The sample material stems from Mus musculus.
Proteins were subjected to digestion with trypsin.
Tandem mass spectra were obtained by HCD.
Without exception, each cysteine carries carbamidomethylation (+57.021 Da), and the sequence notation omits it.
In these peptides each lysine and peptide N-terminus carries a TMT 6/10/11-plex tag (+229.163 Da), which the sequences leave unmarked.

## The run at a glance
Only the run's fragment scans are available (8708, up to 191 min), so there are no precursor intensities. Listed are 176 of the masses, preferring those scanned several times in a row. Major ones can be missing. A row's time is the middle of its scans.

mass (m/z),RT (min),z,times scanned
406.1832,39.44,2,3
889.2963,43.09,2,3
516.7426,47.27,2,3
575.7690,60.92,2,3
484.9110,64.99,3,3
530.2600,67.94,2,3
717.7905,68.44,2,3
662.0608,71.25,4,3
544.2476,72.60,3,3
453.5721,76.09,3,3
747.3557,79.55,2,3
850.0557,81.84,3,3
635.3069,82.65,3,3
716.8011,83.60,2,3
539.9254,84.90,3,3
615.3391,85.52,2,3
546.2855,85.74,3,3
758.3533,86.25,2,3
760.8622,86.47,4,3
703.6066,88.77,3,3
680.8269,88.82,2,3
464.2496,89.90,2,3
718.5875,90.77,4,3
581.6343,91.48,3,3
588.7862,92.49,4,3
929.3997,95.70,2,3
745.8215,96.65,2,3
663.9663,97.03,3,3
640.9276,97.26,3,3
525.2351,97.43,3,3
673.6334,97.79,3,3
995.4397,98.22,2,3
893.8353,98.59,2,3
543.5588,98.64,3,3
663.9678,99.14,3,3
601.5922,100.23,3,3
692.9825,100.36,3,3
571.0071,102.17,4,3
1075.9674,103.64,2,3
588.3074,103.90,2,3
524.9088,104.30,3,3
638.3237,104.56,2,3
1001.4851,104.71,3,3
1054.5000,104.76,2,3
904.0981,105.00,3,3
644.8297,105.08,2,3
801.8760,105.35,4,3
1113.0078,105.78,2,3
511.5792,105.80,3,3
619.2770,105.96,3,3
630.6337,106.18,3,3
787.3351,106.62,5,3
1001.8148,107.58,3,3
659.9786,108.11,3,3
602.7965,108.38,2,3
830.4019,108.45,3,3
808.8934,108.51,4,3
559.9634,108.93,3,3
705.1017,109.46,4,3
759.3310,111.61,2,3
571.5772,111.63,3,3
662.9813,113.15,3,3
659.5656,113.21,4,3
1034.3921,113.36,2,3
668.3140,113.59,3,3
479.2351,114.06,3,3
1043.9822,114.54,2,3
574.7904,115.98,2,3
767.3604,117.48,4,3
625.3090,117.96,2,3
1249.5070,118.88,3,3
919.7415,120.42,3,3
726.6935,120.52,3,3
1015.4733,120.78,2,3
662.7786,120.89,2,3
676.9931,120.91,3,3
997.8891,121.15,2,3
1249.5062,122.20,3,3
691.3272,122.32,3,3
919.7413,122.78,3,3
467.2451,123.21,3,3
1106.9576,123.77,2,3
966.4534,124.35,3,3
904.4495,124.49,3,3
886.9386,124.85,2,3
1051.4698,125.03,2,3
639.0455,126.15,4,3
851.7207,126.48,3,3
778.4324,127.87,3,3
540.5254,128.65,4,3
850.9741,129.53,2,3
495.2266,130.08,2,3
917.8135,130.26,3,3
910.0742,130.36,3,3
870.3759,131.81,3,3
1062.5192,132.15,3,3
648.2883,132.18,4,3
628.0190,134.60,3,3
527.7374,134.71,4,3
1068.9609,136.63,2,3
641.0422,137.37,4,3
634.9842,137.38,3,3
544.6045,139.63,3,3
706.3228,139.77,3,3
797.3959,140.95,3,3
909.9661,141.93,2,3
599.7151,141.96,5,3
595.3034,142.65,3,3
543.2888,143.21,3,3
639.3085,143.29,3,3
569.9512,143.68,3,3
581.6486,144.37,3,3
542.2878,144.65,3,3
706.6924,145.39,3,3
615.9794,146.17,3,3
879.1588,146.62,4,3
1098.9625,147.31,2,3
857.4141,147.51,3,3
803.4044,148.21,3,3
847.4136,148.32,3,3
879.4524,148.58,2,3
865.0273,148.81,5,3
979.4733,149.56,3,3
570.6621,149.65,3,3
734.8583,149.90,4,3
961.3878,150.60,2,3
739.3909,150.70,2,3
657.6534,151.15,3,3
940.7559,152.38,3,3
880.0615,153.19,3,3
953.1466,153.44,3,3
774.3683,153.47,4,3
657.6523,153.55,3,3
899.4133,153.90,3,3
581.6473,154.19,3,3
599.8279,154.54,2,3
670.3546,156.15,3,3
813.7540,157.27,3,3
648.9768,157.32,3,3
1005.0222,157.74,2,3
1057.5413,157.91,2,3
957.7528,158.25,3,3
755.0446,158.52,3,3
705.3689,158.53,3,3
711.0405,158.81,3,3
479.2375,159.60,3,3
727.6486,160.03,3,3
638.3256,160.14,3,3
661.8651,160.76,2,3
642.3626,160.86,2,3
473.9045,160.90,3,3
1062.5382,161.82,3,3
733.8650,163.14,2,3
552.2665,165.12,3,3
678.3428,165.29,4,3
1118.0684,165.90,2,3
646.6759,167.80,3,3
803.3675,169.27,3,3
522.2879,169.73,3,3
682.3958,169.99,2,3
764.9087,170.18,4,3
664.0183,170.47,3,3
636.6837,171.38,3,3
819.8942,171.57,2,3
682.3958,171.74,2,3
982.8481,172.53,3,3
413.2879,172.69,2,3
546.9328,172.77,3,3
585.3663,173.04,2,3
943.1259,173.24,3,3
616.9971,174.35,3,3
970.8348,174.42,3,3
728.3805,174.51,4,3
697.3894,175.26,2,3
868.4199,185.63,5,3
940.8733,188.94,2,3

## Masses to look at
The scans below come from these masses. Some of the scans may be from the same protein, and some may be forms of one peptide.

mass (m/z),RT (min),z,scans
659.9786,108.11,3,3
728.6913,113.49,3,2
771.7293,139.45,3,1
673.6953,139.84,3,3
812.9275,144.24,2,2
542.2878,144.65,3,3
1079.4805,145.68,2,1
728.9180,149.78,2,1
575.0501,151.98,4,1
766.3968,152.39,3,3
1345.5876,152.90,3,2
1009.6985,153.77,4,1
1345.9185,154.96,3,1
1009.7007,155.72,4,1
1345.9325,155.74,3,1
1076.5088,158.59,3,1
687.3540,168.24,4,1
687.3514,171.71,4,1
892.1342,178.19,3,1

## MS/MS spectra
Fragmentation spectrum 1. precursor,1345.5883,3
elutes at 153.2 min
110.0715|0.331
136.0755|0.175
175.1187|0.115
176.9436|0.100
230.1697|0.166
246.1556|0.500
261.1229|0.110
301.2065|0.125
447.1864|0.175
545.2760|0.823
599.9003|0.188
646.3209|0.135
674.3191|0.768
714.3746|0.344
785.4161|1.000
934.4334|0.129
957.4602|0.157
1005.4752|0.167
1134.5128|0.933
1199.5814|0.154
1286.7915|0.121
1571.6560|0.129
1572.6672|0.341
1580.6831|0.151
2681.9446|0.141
Ions assigned:
175.12: y1
246.16: y2
714.37: y6
785.42: y7
957.46: y9
1199.58: y11
1571.66: y13
301.21: b1
545.28: b3
674.32: b4
934.43: b6
1005.48: b7
1134.51: b8
1580.68: b12
646.32: a4
261.12: int PY
447.19: int PYAD
110.07: imm. H
136.08: imm. Y
230.17: tag ion
ID: AEDEPYAEPYADYGGLQEHVY[+79.9663]EEIGDAPELEAR, probability 0.75 / AEDEPYAEPYADY[+79.9663]GGLQEHVYEEIGDAPELEAR, probability 0.10 / anything else, probability 0.15
Protein: Amyloid-beta A4 precursor protein-binding family A member 1 (Apba1, B2RUJ5)

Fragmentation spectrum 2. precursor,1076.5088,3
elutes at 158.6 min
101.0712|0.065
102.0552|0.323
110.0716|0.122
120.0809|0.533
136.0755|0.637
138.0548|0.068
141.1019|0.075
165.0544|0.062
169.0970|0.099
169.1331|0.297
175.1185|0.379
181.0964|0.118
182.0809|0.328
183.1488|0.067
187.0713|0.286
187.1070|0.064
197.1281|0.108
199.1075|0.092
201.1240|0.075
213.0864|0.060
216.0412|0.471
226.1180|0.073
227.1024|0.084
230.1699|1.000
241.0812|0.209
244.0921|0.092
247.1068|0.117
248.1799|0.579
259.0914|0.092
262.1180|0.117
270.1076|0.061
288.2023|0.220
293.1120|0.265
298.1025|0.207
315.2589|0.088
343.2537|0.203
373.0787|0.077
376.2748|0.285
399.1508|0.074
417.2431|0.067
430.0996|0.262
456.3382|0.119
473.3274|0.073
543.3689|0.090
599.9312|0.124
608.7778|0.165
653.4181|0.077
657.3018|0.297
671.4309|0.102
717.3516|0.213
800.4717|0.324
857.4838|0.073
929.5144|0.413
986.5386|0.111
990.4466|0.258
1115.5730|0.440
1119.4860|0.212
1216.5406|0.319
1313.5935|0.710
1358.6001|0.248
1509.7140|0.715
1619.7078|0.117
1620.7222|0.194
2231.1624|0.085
Ions assigned:
175.12: y1
288.20: y2
417.24: y3
717.35: y6
990.45: y9
1119.49: y10
1216.54: y11
608.78: y11++
1313.59: y12
657.30: y12++
1509.71: y14
343.25: b1
456.34: b2
543.37: b3
671.43: b4
800.47: b5
929.51: b6
986.54: b7
1115.57: b8
1358.60: b9
1619.71: b11
653.42: b4-H2O
315.26: a1
169.13: int VP-CO
187.07: int EG
197.13: int VP
199.11: int PE-CO
201.12: int LS
227.10: int PE
241.08: int EE-H2O
244.09: int NE
259.09: int EE
262.12: int FN
373.08: int EY[+79.9663]
430.10: int GEY[+79.9663]
101.07: imm. Q
102.06: imm. E
120.08: imm. F
136.08: imm. Y
216.04: imm. Y(ph)
230.17: tag ion
1620.72: b11 isotope
ID: LLSQEEGEY[+79.9663]FNVPVPPEGSEGNEELR, probability 0.99
Protein: Protein kinase C beta type (Prkcb, P68404)

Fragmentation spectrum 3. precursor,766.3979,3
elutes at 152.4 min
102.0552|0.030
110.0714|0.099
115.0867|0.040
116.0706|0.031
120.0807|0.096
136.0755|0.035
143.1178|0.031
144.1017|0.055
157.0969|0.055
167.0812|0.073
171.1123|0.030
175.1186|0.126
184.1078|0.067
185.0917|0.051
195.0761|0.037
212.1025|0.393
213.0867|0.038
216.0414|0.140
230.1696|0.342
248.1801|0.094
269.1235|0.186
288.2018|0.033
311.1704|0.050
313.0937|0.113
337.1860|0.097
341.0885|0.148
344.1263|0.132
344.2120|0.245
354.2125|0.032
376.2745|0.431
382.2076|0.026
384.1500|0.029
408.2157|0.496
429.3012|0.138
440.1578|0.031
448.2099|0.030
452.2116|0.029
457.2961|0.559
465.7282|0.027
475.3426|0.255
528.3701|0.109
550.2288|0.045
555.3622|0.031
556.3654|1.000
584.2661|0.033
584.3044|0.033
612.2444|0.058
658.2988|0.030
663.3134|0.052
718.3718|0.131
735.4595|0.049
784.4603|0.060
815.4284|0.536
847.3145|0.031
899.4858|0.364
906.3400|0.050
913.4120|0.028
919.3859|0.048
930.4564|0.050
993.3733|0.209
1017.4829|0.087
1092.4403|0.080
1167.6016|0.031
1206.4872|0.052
Ions assigned:
376.27: y1
475.34: y2
718.37: y3
815.43: y4
408.22: y4++
930.46: y5
465.73: y5++
1017.48: y6
344.21: b1
457.30: b2
556.37: b3
784.46: b5
899.49: b6
1167.60: b9
429.30: a2
528.37: a3
143.12: int GL-CO
171.11: int GL
184.11: int PN-CO
185.09: int DP-CO
212.10: int PN
213.09: int DP
269.12: int PNG
313.09: int PY[+79.9663]-CO
341.09: int PY[+79.9663]
344.13: int PMD
382.21: int PNGL
384.15: int DPNG
440.16: int PY[+79.9663]V
584.27: int PNGLSD
612.24: int PMDPNG
136.08: imm. Y
216.04: imm. Y(ph)
230.17: tag ion
ID: NLVPMDPNGLSDPY[+79.9663]VK, probability 0.99
Protein: Protein kinase C beta type (Prkcb, P68404)

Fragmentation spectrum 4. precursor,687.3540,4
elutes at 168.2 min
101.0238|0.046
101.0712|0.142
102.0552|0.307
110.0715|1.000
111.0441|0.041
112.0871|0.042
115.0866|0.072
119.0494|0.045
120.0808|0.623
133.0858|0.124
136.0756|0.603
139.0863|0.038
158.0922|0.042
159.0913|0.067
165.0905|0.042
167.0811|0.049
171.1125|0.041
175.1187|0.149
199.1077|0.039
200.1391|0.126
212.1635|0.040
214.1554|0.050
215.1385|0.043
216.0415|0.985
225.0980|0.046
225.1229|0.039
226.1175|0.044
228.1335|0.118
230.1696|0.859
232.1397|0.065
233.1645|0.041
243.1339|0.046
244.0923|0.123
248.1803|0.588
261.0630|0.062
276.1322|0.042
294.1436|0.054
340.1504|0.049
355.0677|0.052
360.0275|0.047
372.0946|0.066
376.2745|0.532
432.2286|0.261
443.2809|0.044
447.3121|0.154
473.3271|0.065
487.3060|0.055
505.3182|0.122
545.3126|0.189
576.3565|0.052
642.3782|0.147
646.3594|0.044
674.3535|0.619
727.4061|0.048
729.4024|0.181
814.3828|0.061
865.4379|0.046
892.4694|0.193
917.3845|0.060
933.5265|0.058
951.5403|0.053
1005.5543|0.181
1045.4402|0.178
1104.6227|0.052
Ions assigned:
376.27: y1
505.32: y2
642.38: y3
729.40: y4
892.47: y5
1005.55: y6
1104.62: y7
432.23: b2
545.31: b3
674.35: b4
917.38: b5
1045.44: b6
487.31: y2-H2O
646.36: a4
200.14: int NI-CO
215.14: int LE-CO
225.10: int SH
225.12: int LE-H2O
228.13: int NI
243.13: int LE
244.09: int EN
372.09: int Y[+79.9663]Q
101.07: imm. Q
102.06: imm. E
110.07: imm. H
136.08: imm. Y
216.04: imm. Y(ph)
230.17: tag ion
ID: SDLEY[+79.9663]QLENIQVLYSHEK, probability 0.99
Protein: Citron Rho-interacting kinase (Cit, P49025)

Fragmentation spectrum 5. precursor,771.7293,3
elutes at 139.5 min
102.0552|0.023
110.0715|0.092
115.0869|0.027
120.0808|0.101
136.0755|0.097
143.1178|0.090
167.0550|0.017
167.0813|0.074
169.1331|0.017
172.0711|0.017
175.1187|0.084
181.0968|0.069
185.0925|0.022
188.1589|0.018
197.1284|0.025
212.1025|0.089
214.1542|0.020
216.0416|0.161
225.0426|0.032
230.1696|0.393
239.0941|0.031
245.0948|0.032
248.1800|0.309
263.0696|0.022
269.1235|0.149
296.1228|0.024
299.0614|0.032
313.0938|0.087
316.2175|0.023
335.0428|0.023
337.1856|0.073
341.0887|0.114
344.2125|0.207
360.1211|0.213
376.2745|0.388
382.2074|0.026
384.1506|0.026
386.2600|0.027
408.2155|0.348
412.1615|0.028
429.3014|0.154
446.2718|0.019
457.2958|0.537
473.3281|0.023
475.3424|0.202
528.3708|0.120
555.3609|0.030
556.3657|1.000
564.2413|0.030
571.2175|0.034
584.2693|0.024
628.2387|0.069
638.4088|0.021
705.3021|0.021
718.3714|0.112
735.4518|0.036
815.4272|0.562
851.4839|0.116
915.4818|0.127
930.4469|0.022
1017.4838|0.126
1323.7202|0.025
Compared with scan 3, the neutral mass is about 15.99 Da heavier. Recurring here: that scan's b3, y1, y2, y3, y4, y4++, y5 and y6. Moved by the same mass: that scan's b6 to 915.48.
Ions assigned:
376.27: y1
475.34: y2
718.37: y3
815.43: y4
408.22: y4++
930.45: y5
1017.48: y6
344.21: b1
457.30: b2
556.37: b3
915.48: b6
851.48: b6-CH4SO
316.22: a1
429.30: a2
528.37: a3
169.13: int VP-CO
172.07: int NG
197.13: int VP
212.10: int PN
245.09: int PM[+15.9949]
263.07: int M[+15.9949]D
269.12: int PNG
313.09: int PY[+79.9663]-CO
341.09: int PY[+79.9663]
360.12: int PM[+15.9949]D
382.21: int PNGL
384.15: int DPNG
571.22: int PM[+15.9949]DPN
584.27: int PNGLSD
628.24: int PM[+15.9949]DPNG
136.08: imm. Y
216.04: imm. Y(ph)
230.17: tag ion
ID: NLVPM[+15.9949]DPNGLSDPY[+79.9663]VK, probability 0.99
Protein: Protein kinase C beta type (Prkcb, P68404)

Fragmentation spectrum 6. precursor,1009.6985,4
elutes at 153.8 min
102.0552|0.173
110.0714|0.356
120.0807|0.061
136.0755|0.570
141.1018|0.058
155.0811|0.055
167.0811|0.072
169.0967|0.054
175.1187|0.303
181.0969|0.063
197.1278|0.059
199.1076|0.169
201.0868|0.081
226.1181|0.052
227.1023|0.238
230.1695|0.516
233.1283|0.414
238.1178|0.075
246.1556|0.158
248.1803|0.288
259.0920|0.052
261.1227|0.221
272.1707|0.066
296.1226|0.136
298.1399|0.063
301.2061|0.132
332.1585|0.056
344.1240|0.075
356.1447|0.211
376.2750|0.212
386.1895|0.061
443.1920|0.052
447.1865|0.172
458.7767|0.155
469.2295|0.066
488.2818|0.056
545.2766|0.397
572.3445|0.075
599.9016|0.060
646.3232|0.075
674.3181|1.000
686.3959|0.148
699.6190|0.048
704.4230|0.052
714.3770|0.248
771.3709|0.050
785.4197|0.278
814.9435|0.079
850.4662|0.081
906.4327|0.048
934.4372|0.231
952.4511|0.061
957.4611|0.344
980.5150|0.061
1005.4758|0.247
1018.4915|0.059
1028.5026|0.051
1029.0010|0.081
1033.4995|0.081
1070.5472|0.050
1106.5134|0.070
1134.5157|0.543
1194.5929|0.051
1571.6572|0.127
Ions assigned:
175.12: y1
246.16: y2
488.28: y4
714.38: y6
785.42: y7
957.46: y9
1070.55: y10
1571.66: y13
301.21: b1
545.28: b3
674.32: b4
771.37: b5
934.44: b6
1005.48: b7
1134.52: b8
646.32: a4
1106.51: a8
141.10: int AP-CO
169.10: int AP
199.11: int EP-CO
201.09: int AE
227.10: int EP
233.13: int PY-CO
259.09: int EE
261.12: int PY
298.14: int AEP
332.16: int PYA
447.19: int PYAD
469.23: int PELE
102.06: imm. E
110.07: imm. H
136.08: imm. Y
230.17: tag ion
ID: AEDEPYAEPYADYGGLQEHVY[+79.9663]EEIGDAPELEAR via the M+1 peak, probability 0.75 / AEDEPYAEPYADYGGLQ[+0.9840]EHVY[+79.9663]EEIGDAPELEAR, probability 0.05 / anything else, probability 0.20
Protein: Amyloid-beta A4 precursor protein-binding family A member 1 (Apba1, B2RUJ5)

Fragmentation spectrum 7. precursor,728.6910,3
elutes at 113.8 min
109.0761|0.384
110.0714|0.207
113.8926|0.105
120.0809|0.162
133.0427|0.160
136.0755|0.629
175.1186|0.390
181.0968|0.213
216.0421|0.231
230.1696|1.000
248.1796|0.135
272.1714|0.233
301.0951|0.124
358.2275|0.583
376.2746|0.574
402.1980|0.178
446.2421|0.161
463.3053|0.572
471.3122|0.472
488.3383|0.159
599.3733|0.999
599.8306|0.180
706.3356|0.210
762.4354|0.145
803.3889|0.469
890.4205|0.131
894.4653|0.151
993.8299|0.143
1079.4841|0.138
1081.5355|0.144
Ions assigned:
376.27: y1
463.31: y2
706.34: y3
803.39: y4
402.20: y4++
890.42: y5
358.23: b1
471.31: b2
599.37: b3
762.44: b4
133.04: imm. C(cam)
136.08: imm. Y
216.04: imm. Y(ph)
230.17: tag ion
ID: QLQYCASVDSPY[+79.9663]SK, probability 0.99
Protein: Catenin delta-2 (Ctnnd2, O35927)

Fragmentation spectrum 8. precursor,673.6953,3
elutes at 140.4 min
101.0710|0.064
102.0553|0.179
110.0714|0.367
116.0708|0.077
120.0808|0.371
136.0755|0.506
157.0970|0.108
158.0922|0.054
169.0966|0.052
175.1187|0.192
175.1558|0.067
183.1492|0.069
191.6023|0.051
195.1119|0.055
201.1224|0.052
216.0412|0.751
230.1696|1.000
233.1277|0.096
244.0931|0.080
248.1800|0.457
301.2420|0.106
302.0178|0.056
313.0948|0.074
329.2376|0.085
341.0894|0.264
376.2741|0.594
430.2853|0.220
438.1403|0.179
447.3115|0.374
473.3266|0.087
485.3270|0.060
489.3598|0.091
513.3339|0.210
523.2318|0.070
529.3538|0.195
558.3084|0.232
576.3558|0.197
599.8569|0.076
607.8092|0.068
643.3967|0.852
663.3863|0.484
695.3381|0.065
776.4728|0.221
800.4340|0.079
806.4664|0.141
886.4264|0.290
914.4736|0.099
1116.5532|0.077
Ions assigned:
376.27: y1
447.31: y2
576.36: y3
663.39: y4
776.47: y5
1116.55: y7
329.24: b1
430.29: b2
529.35: b3
643.40: b4
806.47: b5
301.24: a1
438.14: int PPY[+79.9663]
102.06: imm. E
136.08: imm. Y
216.04: imm. Y(ph)
230.17: tag ion
ID: VTVNYPPY[+79.9663]ISEAK, probability 0.55 / VTVNY[+79.9663]PPYISEAK, probability 0.40
Protein: Neurotrimin (Ntm, Q99PJ0)

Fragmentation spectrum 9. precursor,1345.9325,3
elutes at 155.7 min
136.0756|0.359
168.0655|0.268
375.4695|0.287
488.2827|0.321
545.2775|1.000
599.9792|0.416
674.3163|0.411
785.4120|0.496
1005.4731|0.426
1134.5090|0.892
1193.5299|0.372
Ions assigned:
488.28: y4
785.41: y7
545.28: b3
674.32: b4
1005.47: b7
1134.51: b8
136.08: imm. Y
ID: AEDEPYAEPYADYGGLQEHVY[+79.9663]EEIGDAPELEAR via the M+1 peak, probability 0.25 / AEDEPYAEPY[+79.9663]ADYGGLQEHVYEEIGDAPELEAR via the M+1 peak, probability 0.15 / AEDEPYAEPYADY[+79.9663]GGLQEHVYEEIGDAPELEAR via the M+1 peak, probability 0.15 / anything else, probability 0.45
Protein: Amyloid-beta A4 precursor protein-binding family A member 1 (Apba1, B2RUJ5), if the peptide is right

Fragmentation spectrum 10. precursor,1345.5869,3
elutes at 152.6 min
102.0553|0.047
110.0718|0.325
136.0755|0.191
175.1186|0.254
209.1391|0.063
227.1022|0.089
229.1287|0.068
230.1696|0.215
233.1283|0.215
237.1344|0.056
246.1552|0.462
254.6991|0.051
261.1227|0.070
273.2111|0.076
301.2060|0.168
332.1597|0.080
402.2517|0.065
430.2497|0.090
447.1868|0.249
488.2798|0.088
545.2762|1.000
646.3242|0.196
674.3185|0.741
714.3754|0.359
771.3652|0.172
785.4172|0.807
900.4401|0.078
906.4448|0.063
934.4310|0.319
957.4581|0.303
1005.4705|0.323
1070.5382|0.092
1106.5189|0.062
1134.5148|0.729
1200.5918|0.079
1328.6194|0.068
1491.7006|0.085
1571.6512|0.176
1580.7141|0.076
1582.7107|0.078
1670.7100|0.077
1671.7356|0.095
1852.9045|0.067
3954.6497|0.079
Ions assigned:
175.12: y1
246.16: y2
488.28: y4
714.38: y6
785.42: y7
900.44: y8
957.46: y9
1070.54: y10
1328.62: y12
1571.65: y13
1670.71: y14
301.21: b1
430.25: b2
545.28: b3
674.32: b4
771.37: b5
934.43: b6
1005.47: b7
1134.51: b8
229.13: y2-NH3
273.21: a1
402.25: a2
646.32: a4
1106.52: a8
209.14: int HV-CO
227.10: int EP
233.13: int PY-CO
237.13: int HV
261.12: int PY
332.16: int PYA
447.19: int PYAD
102.06: imm. E
110.07: imm. H
136.08: imm. Y
230.17: tag ion
ID: AEDEPYAEPYADYGGLQEHVY[+79.9663]EEIGDAPELEAR, probability 0.65 / AEDEPYAEPYADY[+79.9663]GGLQEHVYEEIGDAPELEAR, probability 0.15 / AEDEPYAEPY[+79.9663]ADYGGLQEHVYEEIGDAPELEAR, probability 0.10
Protein: Amyloid-beta A4 precursor protein-binding family A member 1 (Apba1, B2RUJ5)

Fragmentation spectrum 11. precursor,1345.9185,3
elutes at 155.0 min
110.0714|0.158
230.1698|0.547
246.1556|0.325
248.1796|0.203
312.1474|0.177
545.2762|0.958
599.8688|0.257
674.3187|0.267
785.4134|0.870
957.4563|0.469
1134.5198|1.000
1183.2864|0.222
Ions assigned:
246.16: y2
785.41: y7
957.46: y9
545.28: b3
674.32: b4
1134.52: b8
110.07: imm. H
230.17: tag ion
ID: AEDEPYAEPYADYGGLQEHVY[+79.9663]EEIGDAPELEAR via the M+1 peak, probability 0.20 / AEDEPYAEPY[+79.9663]ADYGGLQEHVYEEIGDAPELEAR via the M+1 peak, probability 0.15 / AEDEPYAEPYADY[+79.9663]GGLQEHVYEEIGDAPELEAR via the M+1 peak, probability 0.15 / anything else, probability 0.50
Protein: Amyloid-beta A4 precursor protein-binding family A member 1 (Apba1, B2RUJ5), if the peptide is right

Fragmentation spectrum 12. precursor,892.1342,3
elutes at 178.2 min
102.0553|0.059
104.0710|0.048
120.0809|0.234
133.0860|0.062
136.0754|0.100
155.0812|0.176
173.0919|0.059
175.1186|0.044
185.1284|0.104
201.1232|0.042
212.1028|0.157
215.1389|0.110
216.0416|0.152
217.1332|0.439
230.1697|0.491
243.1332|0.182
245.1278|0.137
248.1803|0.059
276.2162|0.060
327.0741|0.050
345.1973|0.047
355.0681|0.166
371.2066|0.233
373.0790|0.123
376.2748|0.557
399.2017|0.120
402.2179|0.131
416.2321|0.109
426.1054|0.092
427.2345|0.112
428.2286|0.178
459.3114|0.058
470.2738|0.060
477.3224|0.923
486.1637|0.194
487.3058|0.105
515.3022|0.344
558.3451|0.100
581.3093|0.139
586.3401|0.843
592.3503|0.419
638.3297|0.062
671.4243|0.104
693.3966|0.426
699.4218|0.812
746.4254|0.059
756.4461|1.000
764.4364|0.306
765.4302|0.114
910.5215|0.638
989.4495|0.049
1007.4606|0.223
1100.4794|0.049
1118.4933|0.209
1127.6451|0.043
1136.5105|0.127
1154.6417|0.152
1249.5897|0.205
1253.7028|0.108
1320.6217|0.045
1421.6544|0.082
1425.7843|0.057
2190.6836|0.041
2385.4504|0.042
Ions assigned:
376.27: y1
477.32: y2
592.35: y3
693.40: y4
764.44: y5
1007.46: y6
1136.51: y7
1249.59: y8
1320.62: y9
1421.65: y10
345.20: b1
402.22: b2
515.30: b3
586.34: b4
699.42: b5
756.45: b6
910.52: b8
1154.64: b10
1253.70: b11
1425.78: b13
459.31: y2-H2O
746.43: y5-H2O
989.45: y6-H2O
1118.49: y7-H2O
487.31: a3
558.35: a4
671.42: a5
155.08: int GP
173.09: int TA
185.13: int LA
201.12: int VT
212.10: int GPG
215.14: int LE-CO
217.13: int PF-CO
243.13: int LE
245.13: int PF
355.07: int EY[+79.9663]-H2O
373.08: int EY[+79.9663]
399.20: int PGPF
486.16: int LEY[+79.9663]
102.06: imm. E
120.08: imm. F
136.08: imm. Y
216.04: imm. Y(ph)
230.17: tag ion
ID: DGLALGPGPFVTALEY[+79.9663]ATDTK, probability 0.99
Protein: Haloacid dehalogenase-like hydrolase domain-containing protein 2 (Hdhd2, Q3UGR5)

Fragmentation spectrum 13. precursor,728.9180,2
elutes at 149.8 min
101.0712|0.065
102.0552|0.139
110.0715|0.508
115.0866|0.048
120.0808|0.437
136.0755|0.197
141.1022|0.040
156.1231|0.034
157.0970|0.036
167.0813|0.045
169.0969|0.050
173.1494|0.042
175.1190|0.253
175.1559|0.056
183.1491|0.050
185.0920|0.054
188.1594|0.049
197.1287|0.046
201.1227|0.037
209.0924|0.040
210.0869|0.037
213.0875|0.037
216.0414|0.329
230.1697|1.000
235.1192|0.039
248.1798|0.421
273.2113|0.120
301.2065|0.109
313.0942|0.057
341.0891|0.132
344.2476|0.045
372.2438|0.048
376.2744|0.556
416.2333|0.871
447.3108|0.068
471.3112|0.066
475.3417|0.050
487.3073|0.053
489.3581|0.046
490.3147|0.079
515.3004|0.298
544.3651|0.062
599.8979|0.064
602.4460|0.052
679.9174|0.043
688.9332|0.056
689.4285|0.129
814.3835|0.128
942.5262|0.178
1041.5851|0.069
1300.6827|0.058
Ions assigned:
376.27: y1
489.36: y2
602.45: y3
942.53: y5
1041.59: y6
301.21: b1
416.23: b2
515.30: b3
273.21: a1
487.31: a3
679.92: precursor-H3PO4++
136.08: imm. Y
216.04: imm. Y(ph)
230.17: tag ion
ID: ADVPY[+79.9663]ILK, probability 0.99
Protein: Citron Rho-interacting kinase (Cit, P49025)

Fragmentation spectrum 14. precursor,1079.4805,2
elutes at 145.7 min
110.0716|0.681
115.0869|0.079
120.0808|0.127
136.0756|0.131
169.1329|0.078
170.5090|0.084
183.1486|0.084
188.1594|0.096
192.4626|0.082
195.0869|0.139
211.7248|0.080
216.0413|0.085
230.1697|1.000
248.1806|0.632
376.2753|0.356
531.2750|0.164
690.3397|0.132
Ions assigned: none
ID: none found

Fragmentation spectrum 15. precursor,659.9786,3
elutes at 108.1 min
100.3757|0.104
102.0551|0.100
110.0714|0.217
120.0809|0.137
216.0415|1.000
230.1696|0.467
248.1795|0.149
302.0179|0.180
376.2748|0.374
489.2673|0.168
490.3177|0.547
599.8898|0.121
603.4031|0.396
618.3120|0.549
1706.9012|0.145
Ions assigned:
376.27: y1
490.32: y2
603.40: y3
489.27: b2
618.31: b3
102.06: imm. E
216.04: imm. Y(ph)
230.17: tag ion
ID: VCEPCY[+79.9663]EQLNK, probability 0.99
Protein: Hepatocyte growth factor-regulated tyrosine kinase substrate (Hgs, Q99LI8)

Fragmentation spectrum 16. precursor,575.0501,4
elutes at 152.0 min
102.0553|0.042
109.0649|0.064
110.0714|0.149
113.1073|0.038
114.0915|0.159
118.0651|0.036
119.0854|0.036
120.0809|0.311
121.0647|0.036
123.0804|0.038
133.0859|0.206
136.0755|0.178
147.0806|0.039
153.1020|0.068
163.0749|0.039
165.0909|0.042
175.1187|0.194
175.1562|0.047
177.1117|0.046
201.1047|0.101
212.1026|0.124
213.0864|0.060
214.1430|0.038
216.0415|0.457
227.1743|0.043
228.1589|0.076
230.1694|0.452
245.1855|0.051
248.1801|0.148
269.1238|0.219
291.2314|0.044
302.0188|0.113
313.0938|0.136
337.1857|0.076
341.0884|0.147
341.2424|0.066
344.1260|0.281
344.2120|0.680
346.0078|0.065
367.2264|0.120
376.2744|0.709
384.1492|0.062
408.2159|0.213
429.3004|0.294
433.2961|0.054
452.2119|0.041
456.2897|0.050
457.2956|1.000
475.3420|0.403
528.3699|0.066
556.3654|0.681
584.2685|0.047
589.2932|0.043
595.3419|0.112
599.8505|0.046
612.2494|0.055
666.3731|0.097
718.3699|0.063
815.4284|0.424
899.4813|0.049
The same neutral mass as scan 3, at another charge and at about the same time. The peaks in common include that scan's b2, b3, b6, y1, y2, y3, y4 and y4++.
Ions assigned:
376.27: y1
475.34: y2
718.37: y3
815.43: y4
408.22: y4++
344.21: b1
457.30: b2
556.37: b3
899.48: b6
429.30: a2
528.37: a3
212.10: int PN
213.09: int DP
269.12: int PNG
313.09: int PY[+79.9663]-CO
341.09: int PY[+79.9663]
344.13: int PMD
384.15: int DPNG
584.27: int PNGLSD
136.08: imm. Y
216.04: imm. Y(ph)
230.17: tag ion
ID: NLVPMDPNGLSDPY[+79.9663]VK, probability 0.99
Protein: Protein kinase C beta type (Prkcb, P68404)

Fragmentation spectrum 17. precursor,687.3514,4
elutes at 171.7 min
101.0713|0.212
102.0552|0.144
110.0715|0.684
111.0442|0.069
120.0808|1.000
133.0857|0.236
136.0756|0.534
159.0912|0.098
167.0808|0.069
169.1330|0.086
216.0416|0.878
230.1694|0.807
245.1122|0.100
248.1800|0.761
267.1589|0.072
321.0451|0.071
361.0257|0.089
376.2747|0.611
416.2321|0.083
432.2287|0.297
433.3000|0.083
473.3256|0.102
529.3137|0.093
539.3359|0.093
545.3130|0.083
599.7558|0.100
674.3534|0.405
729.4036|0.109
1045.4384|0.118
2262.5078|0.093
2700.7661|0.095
The same precursor as scan 4, but 3 min later. Shared peaks include that scan's b2, b3, b4, b6, y1 and y4.
Ions assigned:
376.27: y1
729.40: y4
432.23: b2
545.31: b3
674.35: b4
1045.44: b6
101.07: imm. Q
102.06: imm. E
110.07: imm. H
136.08: imm. Y
216.04: imm. Y(ph)
230.17: tag ion
ID: SDLEY[+79.9663]QLENIQVLYSHEK, probability 0.70 / SDLEYQLENIQVLY[+79.9663]SHEK, probability 0.20
Protein: Citron Rho-interacting kinase (Cit, P49025)

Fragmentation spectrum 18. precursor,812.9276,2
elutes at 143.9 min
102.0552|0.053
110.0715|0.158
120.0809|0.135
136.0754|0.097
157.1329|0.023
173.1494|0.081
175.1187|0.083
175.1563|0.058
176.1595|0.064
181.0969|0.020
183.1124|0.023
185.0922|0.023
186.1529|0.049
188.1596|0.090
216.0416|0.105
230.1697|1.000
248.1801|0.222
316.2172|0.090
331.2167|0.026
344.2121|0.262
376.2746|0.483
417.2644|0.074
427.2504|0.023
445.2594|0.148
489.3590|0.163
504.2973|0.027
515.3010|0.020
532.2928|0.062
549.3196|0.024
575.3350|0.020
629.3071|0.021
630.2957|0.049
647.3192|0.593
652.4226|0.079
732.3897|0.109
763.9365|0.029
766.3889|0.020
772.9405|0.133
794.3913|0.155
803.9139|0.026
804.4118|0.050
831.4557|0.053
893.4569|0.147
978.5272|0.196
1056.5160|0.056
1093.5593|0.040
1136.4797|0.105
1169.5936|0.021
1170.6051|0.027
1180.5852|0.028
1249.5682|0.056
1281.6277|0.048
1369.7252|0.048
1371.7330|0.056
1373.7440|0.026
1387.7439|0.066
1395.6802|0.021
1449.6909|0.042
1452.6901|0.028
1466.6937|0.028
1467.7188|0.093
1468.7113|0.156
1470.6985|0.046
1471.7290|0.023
Ions assigned:
376.27: y1
489.36: y2
732.39: y3
831.46: y4
978.53: y5
1093.56: y6
1180.59: y7
1281.63: y8
344.21: b1
445.26: b2
532.29: b3
647.32: b4
794.39: b5
893.46: b6
1136.48: b7
1249.57: b8
427.25: b2-H2O
629.31: b4-H2O
630.30: b4-NH3
316.22: a1
417.26: a2
504.30: a3
766.39: a5
763.94: precursor-H3PO4++
803.91: precursor-H2O++
804.41: precursor-NH3++
120.08: imm. F
136.08: imm. Y
216.04: imm. Y(ph)
230.17: tag ion
ID: NTSDFVY[+79.9663]LK, probability 0.99
Protein: Disks large homolog 1 (Dlg1, Q811D0)

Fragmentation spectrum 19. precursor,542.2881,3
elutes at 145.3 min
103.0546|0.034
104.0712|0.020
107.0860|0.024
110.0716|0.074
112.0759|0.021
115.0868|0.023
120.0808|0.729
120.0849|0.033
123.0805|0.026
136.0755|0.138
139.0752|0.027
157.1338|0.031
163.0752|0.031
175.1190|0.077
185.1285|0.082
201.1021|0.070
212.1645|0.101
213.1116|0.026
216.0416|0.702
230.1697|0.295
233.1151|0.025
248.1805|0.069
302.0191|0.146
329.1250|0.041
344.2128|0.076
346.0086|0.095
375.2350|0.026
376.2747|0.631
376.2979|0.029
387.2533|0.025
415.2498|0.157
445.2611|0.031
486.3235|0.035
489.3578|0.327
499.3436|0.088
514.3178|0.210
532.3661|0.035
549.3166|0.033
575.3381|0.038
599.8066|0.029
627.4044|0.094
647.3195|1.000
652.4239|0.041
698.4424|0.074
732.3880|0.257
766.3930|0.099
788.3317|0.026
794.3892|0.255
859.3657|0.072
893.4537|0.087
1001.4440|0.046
The same neutral mass as scan 18, at another charge. Shared peaks include scan 18's b1, b2, b4, b5, b6, y1, y2 and y3.
Ions assigned:
376.27: y1
489.36: y2
732.39: y3
344.21: b1
445.26: b2
647.32: b4
794.39: b5
893.45: b6
766.39: a5
120.08: imm. F
136.08: imm. Y
216.04: imm. Y(ph)
230.17: tag ion
ID: NTSDFVY[+79.9663]LK, probability 0.99
Protein: Disks large homolog 1 (Dlg1, Q811D0)

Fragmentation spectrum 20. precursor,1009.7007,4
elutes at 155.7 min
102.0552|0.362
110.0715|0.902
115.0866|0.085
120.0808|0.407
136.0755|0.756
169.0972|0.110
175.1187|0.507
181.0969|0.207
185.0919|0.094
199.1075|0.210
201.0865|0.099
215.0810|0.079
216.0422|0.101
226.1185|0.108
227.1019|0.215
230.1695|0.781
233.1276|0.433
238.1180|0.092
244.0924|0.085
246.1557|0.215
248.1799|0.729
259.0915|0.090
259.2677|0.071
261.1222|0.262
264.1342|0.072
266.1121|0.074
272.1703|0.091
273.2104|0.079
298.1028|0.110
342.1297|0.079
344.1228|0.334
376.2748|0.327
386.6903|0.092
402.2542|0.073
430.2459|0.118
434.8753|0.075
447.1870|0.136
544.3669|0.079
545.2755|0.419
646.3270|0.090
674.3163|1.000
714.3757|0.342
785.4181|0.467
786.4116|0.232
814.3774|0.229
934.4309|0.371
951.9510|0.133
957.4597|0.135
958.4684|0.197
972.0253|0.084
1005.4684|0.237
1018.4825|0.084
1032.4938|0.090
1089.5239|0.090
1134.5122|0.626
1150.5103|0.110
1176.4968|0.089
Ions assigned:
175.12: y1
246.16: y2
714.38: y6
785.42: y7
957.46: y9
430.25: b2
545.28: b3
674.32: b4
934.43: b6
1005.47: b7
1134.51: b8
273.21: a1
402.25: a2
646.33: a4
169.10: int AP
199.11: int EP-CO
201.09: int AE
227.10: int EP
233.13: int PY-CO
244.09: int GDA
259.09: int EE
261.12: int PY
342.13: int DEP
447.19: int PYAD
102.06: imm. E
110.07: imm. H
136.08: imm. Y
216.04: imm. Y(ph)
230.17: tag ion
958.47: y9 isotope
ID: AEDEPYAEPYADYGGLQEHVY[+79.9663]EEIGDAPELEAR via the M+1 peak, probability 0.45 / AEDEPYAEPYADY[+79.9663]GGLQEHVYEEIGDAPELEAR via the M+1 peak, probability 0.20 / AEDEPYAEPY[+79.9663]ADYGGLQEHVYEEIGDAPELEAR via the M+1 peak, probability 0.20
Protein: Amyloid-beta A4 precursor protein-binding family A member 1 (Apba1, B2RUJ5)

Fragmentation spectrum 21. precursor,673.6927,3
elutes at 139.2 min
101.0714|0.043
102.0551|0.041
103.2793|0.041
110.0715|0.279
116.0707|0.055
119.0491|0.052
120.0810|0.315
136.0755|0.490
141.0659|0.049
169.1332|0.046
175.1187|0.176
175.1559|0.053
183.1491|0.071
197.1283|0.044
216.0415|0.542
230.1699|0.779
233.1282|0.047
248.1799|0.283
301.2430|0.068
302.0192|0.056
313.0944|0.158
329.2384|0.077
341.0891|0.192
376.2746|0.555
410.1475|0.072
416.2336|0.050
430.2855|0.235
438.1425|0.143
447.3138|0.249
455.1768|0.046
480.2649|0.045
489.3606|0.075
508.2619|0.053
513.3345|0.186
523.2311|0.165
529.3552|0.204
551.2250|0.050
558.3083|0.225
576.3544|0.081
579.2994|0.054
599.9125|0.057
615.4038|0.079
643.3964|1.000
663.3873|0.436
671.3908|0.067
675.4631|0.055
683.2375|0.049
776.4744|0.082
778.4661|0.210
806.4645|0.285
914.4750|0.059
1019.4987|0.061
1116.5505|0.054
Ions assigned:
376.27: y1
447.31: y2
576.35: y3
663.39: y4
776.47: y5
1019.50: y6
1116.55: y7
329.24: b1
430.29: b2
529.36: b3
643.40: b4
806.46: b5
301.24: a1
615.40: a4
778.47: a5
313.09: int PY[+79.9663]-CO
341.09: int PY[+79.9663]
438.14: int PPY[+79.9663]
551.23: int PPY[+79.9663]I
102.06: imm. E
136.08: imm. Y
216.04: imm. Y(ph)
230.17: tag ion
ID: VTVNYPPY[+79.9663]ISEAK, probability 0.99
Protein: Neurotrimin (Ntm, Q99PJ0)

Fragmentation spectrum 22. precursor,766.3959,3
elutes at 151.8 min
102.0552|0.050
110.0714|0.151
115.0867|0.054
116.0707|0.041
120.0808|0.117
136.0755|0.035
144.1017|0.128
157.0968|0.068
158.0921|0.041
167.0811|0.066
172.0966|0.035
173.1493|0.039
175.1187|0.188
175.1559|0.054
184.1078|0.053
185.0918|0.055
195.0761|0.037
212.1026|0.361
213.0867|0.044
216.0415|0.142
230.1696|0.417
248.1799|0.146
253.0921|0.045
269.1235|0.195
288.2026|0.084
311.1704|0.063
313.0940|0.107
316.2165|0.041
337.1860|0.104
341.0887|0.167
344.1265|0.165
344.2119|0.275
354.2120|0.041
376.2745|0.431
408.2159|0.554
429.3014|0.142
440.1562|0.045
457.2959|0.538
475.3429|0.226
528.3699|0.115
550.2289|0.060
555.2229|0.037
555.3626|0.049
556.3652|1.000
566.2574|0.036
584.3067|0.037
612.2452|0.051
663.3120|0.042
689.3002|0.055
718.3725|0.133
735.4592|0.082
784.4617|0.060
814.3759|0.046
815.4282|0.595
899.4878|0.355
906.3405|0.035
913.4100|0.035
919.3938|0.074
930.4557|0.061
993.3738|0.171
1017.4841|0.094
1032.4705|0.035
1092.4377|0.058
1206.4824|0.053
Same neutral mass as scan 16, in a different charge state and at about the same time. Recurring here: scan 16's b2, b3, b6, y1, y2, y3, y4 and y4++.
Ions assigned:
376.27: y1
475.34: y2
718.37: y3
815.43: y4
408.22: y4++
930.46: y5
1017.48: y6
344.21: b1
457.30: b2
556.37: b3
784.46: b5
899.49: b6
316.22: a1
429.30: a2
528.37: a3
184.11: int PN-CO
185.09: int DP-CO
212.10: int PN
213.09: int DP
269.12: int PNG
313.09: int PY[+79.9663]-CO
341.09: int PY[+79.9663]
344.13: int PMD
440.16: int PY[+79.9663]V
555.22: int PMDPN
612.25: int PMDPNG
136.08: imm. Y
216.04: imm. Y(ph)
230.17: tag ion
ID: NLVPMDPNGLSDPY[+79.9663]VK, probability 0.99
Protein: Protein kinase C beta type (Prkcb, P68404)

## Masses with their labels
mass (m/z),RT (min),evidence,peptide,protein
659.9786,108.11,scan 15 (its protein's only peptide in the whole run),VCEPCY[+79.9663]EQLNK,Hgs (rests on one peptide)
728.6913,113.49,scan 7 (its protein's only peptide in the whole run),QLQYCASVDSPY[+79.9663]SK,Ctnnd2 (rests on one peptide)
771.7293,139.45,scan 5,NLVPM[+15.9949]DPNGLSDPY[+79.9663]VK,Prkcb
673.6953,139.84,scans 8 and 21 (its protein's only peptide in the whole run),VTVNYPPY[+79.9663]ISEAK,Ntm (rests on one peptide)
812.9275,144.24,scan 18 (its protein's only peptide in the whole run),NTSDFVY[+79.9663]LK,Dlg1 (rests on one peptide)
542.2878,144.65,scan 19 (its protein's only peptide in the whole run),NTSDFVY[+79.9663]LK,Dlg1 (rests on one peptide)
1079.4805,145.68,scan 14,not assigned,-
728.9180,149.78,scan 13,ADVPY[+79.9663]ILK,Cit
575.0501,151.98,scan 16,NLVPMDPNGLSDPY[+79.9663]VK,Prkcb
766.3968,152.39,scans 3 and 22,NLVPMDPNGLSDPY[+79.9663]VK,Prkcb
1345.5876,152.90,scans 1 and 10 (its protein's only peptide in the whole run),AEDEPYAEPYADYGGLQEHVY[+79.9663]EEIGDAPELEAR (site uncertain),Apba1 (rests on one peptide)
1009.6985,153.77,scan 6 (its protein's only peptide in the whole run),AEDEPYAEPYADYGGLQEHVY[+79.9663]EEIGDAPELEAR via the M+1 peak (uncertain),Apba1 (rests on one peptide)
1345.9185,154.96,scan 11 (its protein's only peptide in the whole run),AEDEPYAEPYADYGGLQEHVY[+79.9663]EEIGDAPELEAR via the M+1 peak (only a guess),"Apba1, if the peptide is right (rests on one peptide)"
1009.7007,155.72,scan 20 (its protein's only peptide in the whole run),AEDEPYAEPYADYGGLQEHVY[+79.9663]EEIGDAPELEAR via the M+1 peak (site uncertain),Apba1 (rests on one peptide)
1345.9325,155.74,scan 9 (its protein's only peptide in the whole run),AEDEPYAEPYADYGGLQEHVY[+79.9663]EEIGDAPELEAR via the M+1 peak (only a guess),"Apba1, if the peptide is right (rests on one peptide)"
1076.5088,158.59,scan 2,LLSQEEGEY[+79.9663]FNVPVPPEGSEGNEELR,Prkcb
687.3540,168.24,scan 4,SDLEY[+79.9663]QLENIQVLYSHEK,Cit
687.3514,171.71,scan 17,SDLEY[+79.9663]QLENIQVLYSHEK (site uncertain),Cit
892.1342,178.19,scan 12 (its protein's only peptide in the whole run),DGLALGPGPFVTALEY[+79.9663]ATDTK,Hdhd2 (rests on one peptide)

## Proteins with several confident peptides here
- Scans 2, 3, 5, 16 and 22: 2 peptides of Protein kinase C beta type (Prkcb, P68404). These scans cover residues 182-197 and 277-302 of its 671 residues.
- Scans 4, 13 and 17: 2 peptides of Citron Rho-interacting kinase (Cit, P49025). These scans cover residues 1233-1250 and 1545-1552 of its 2055 residues.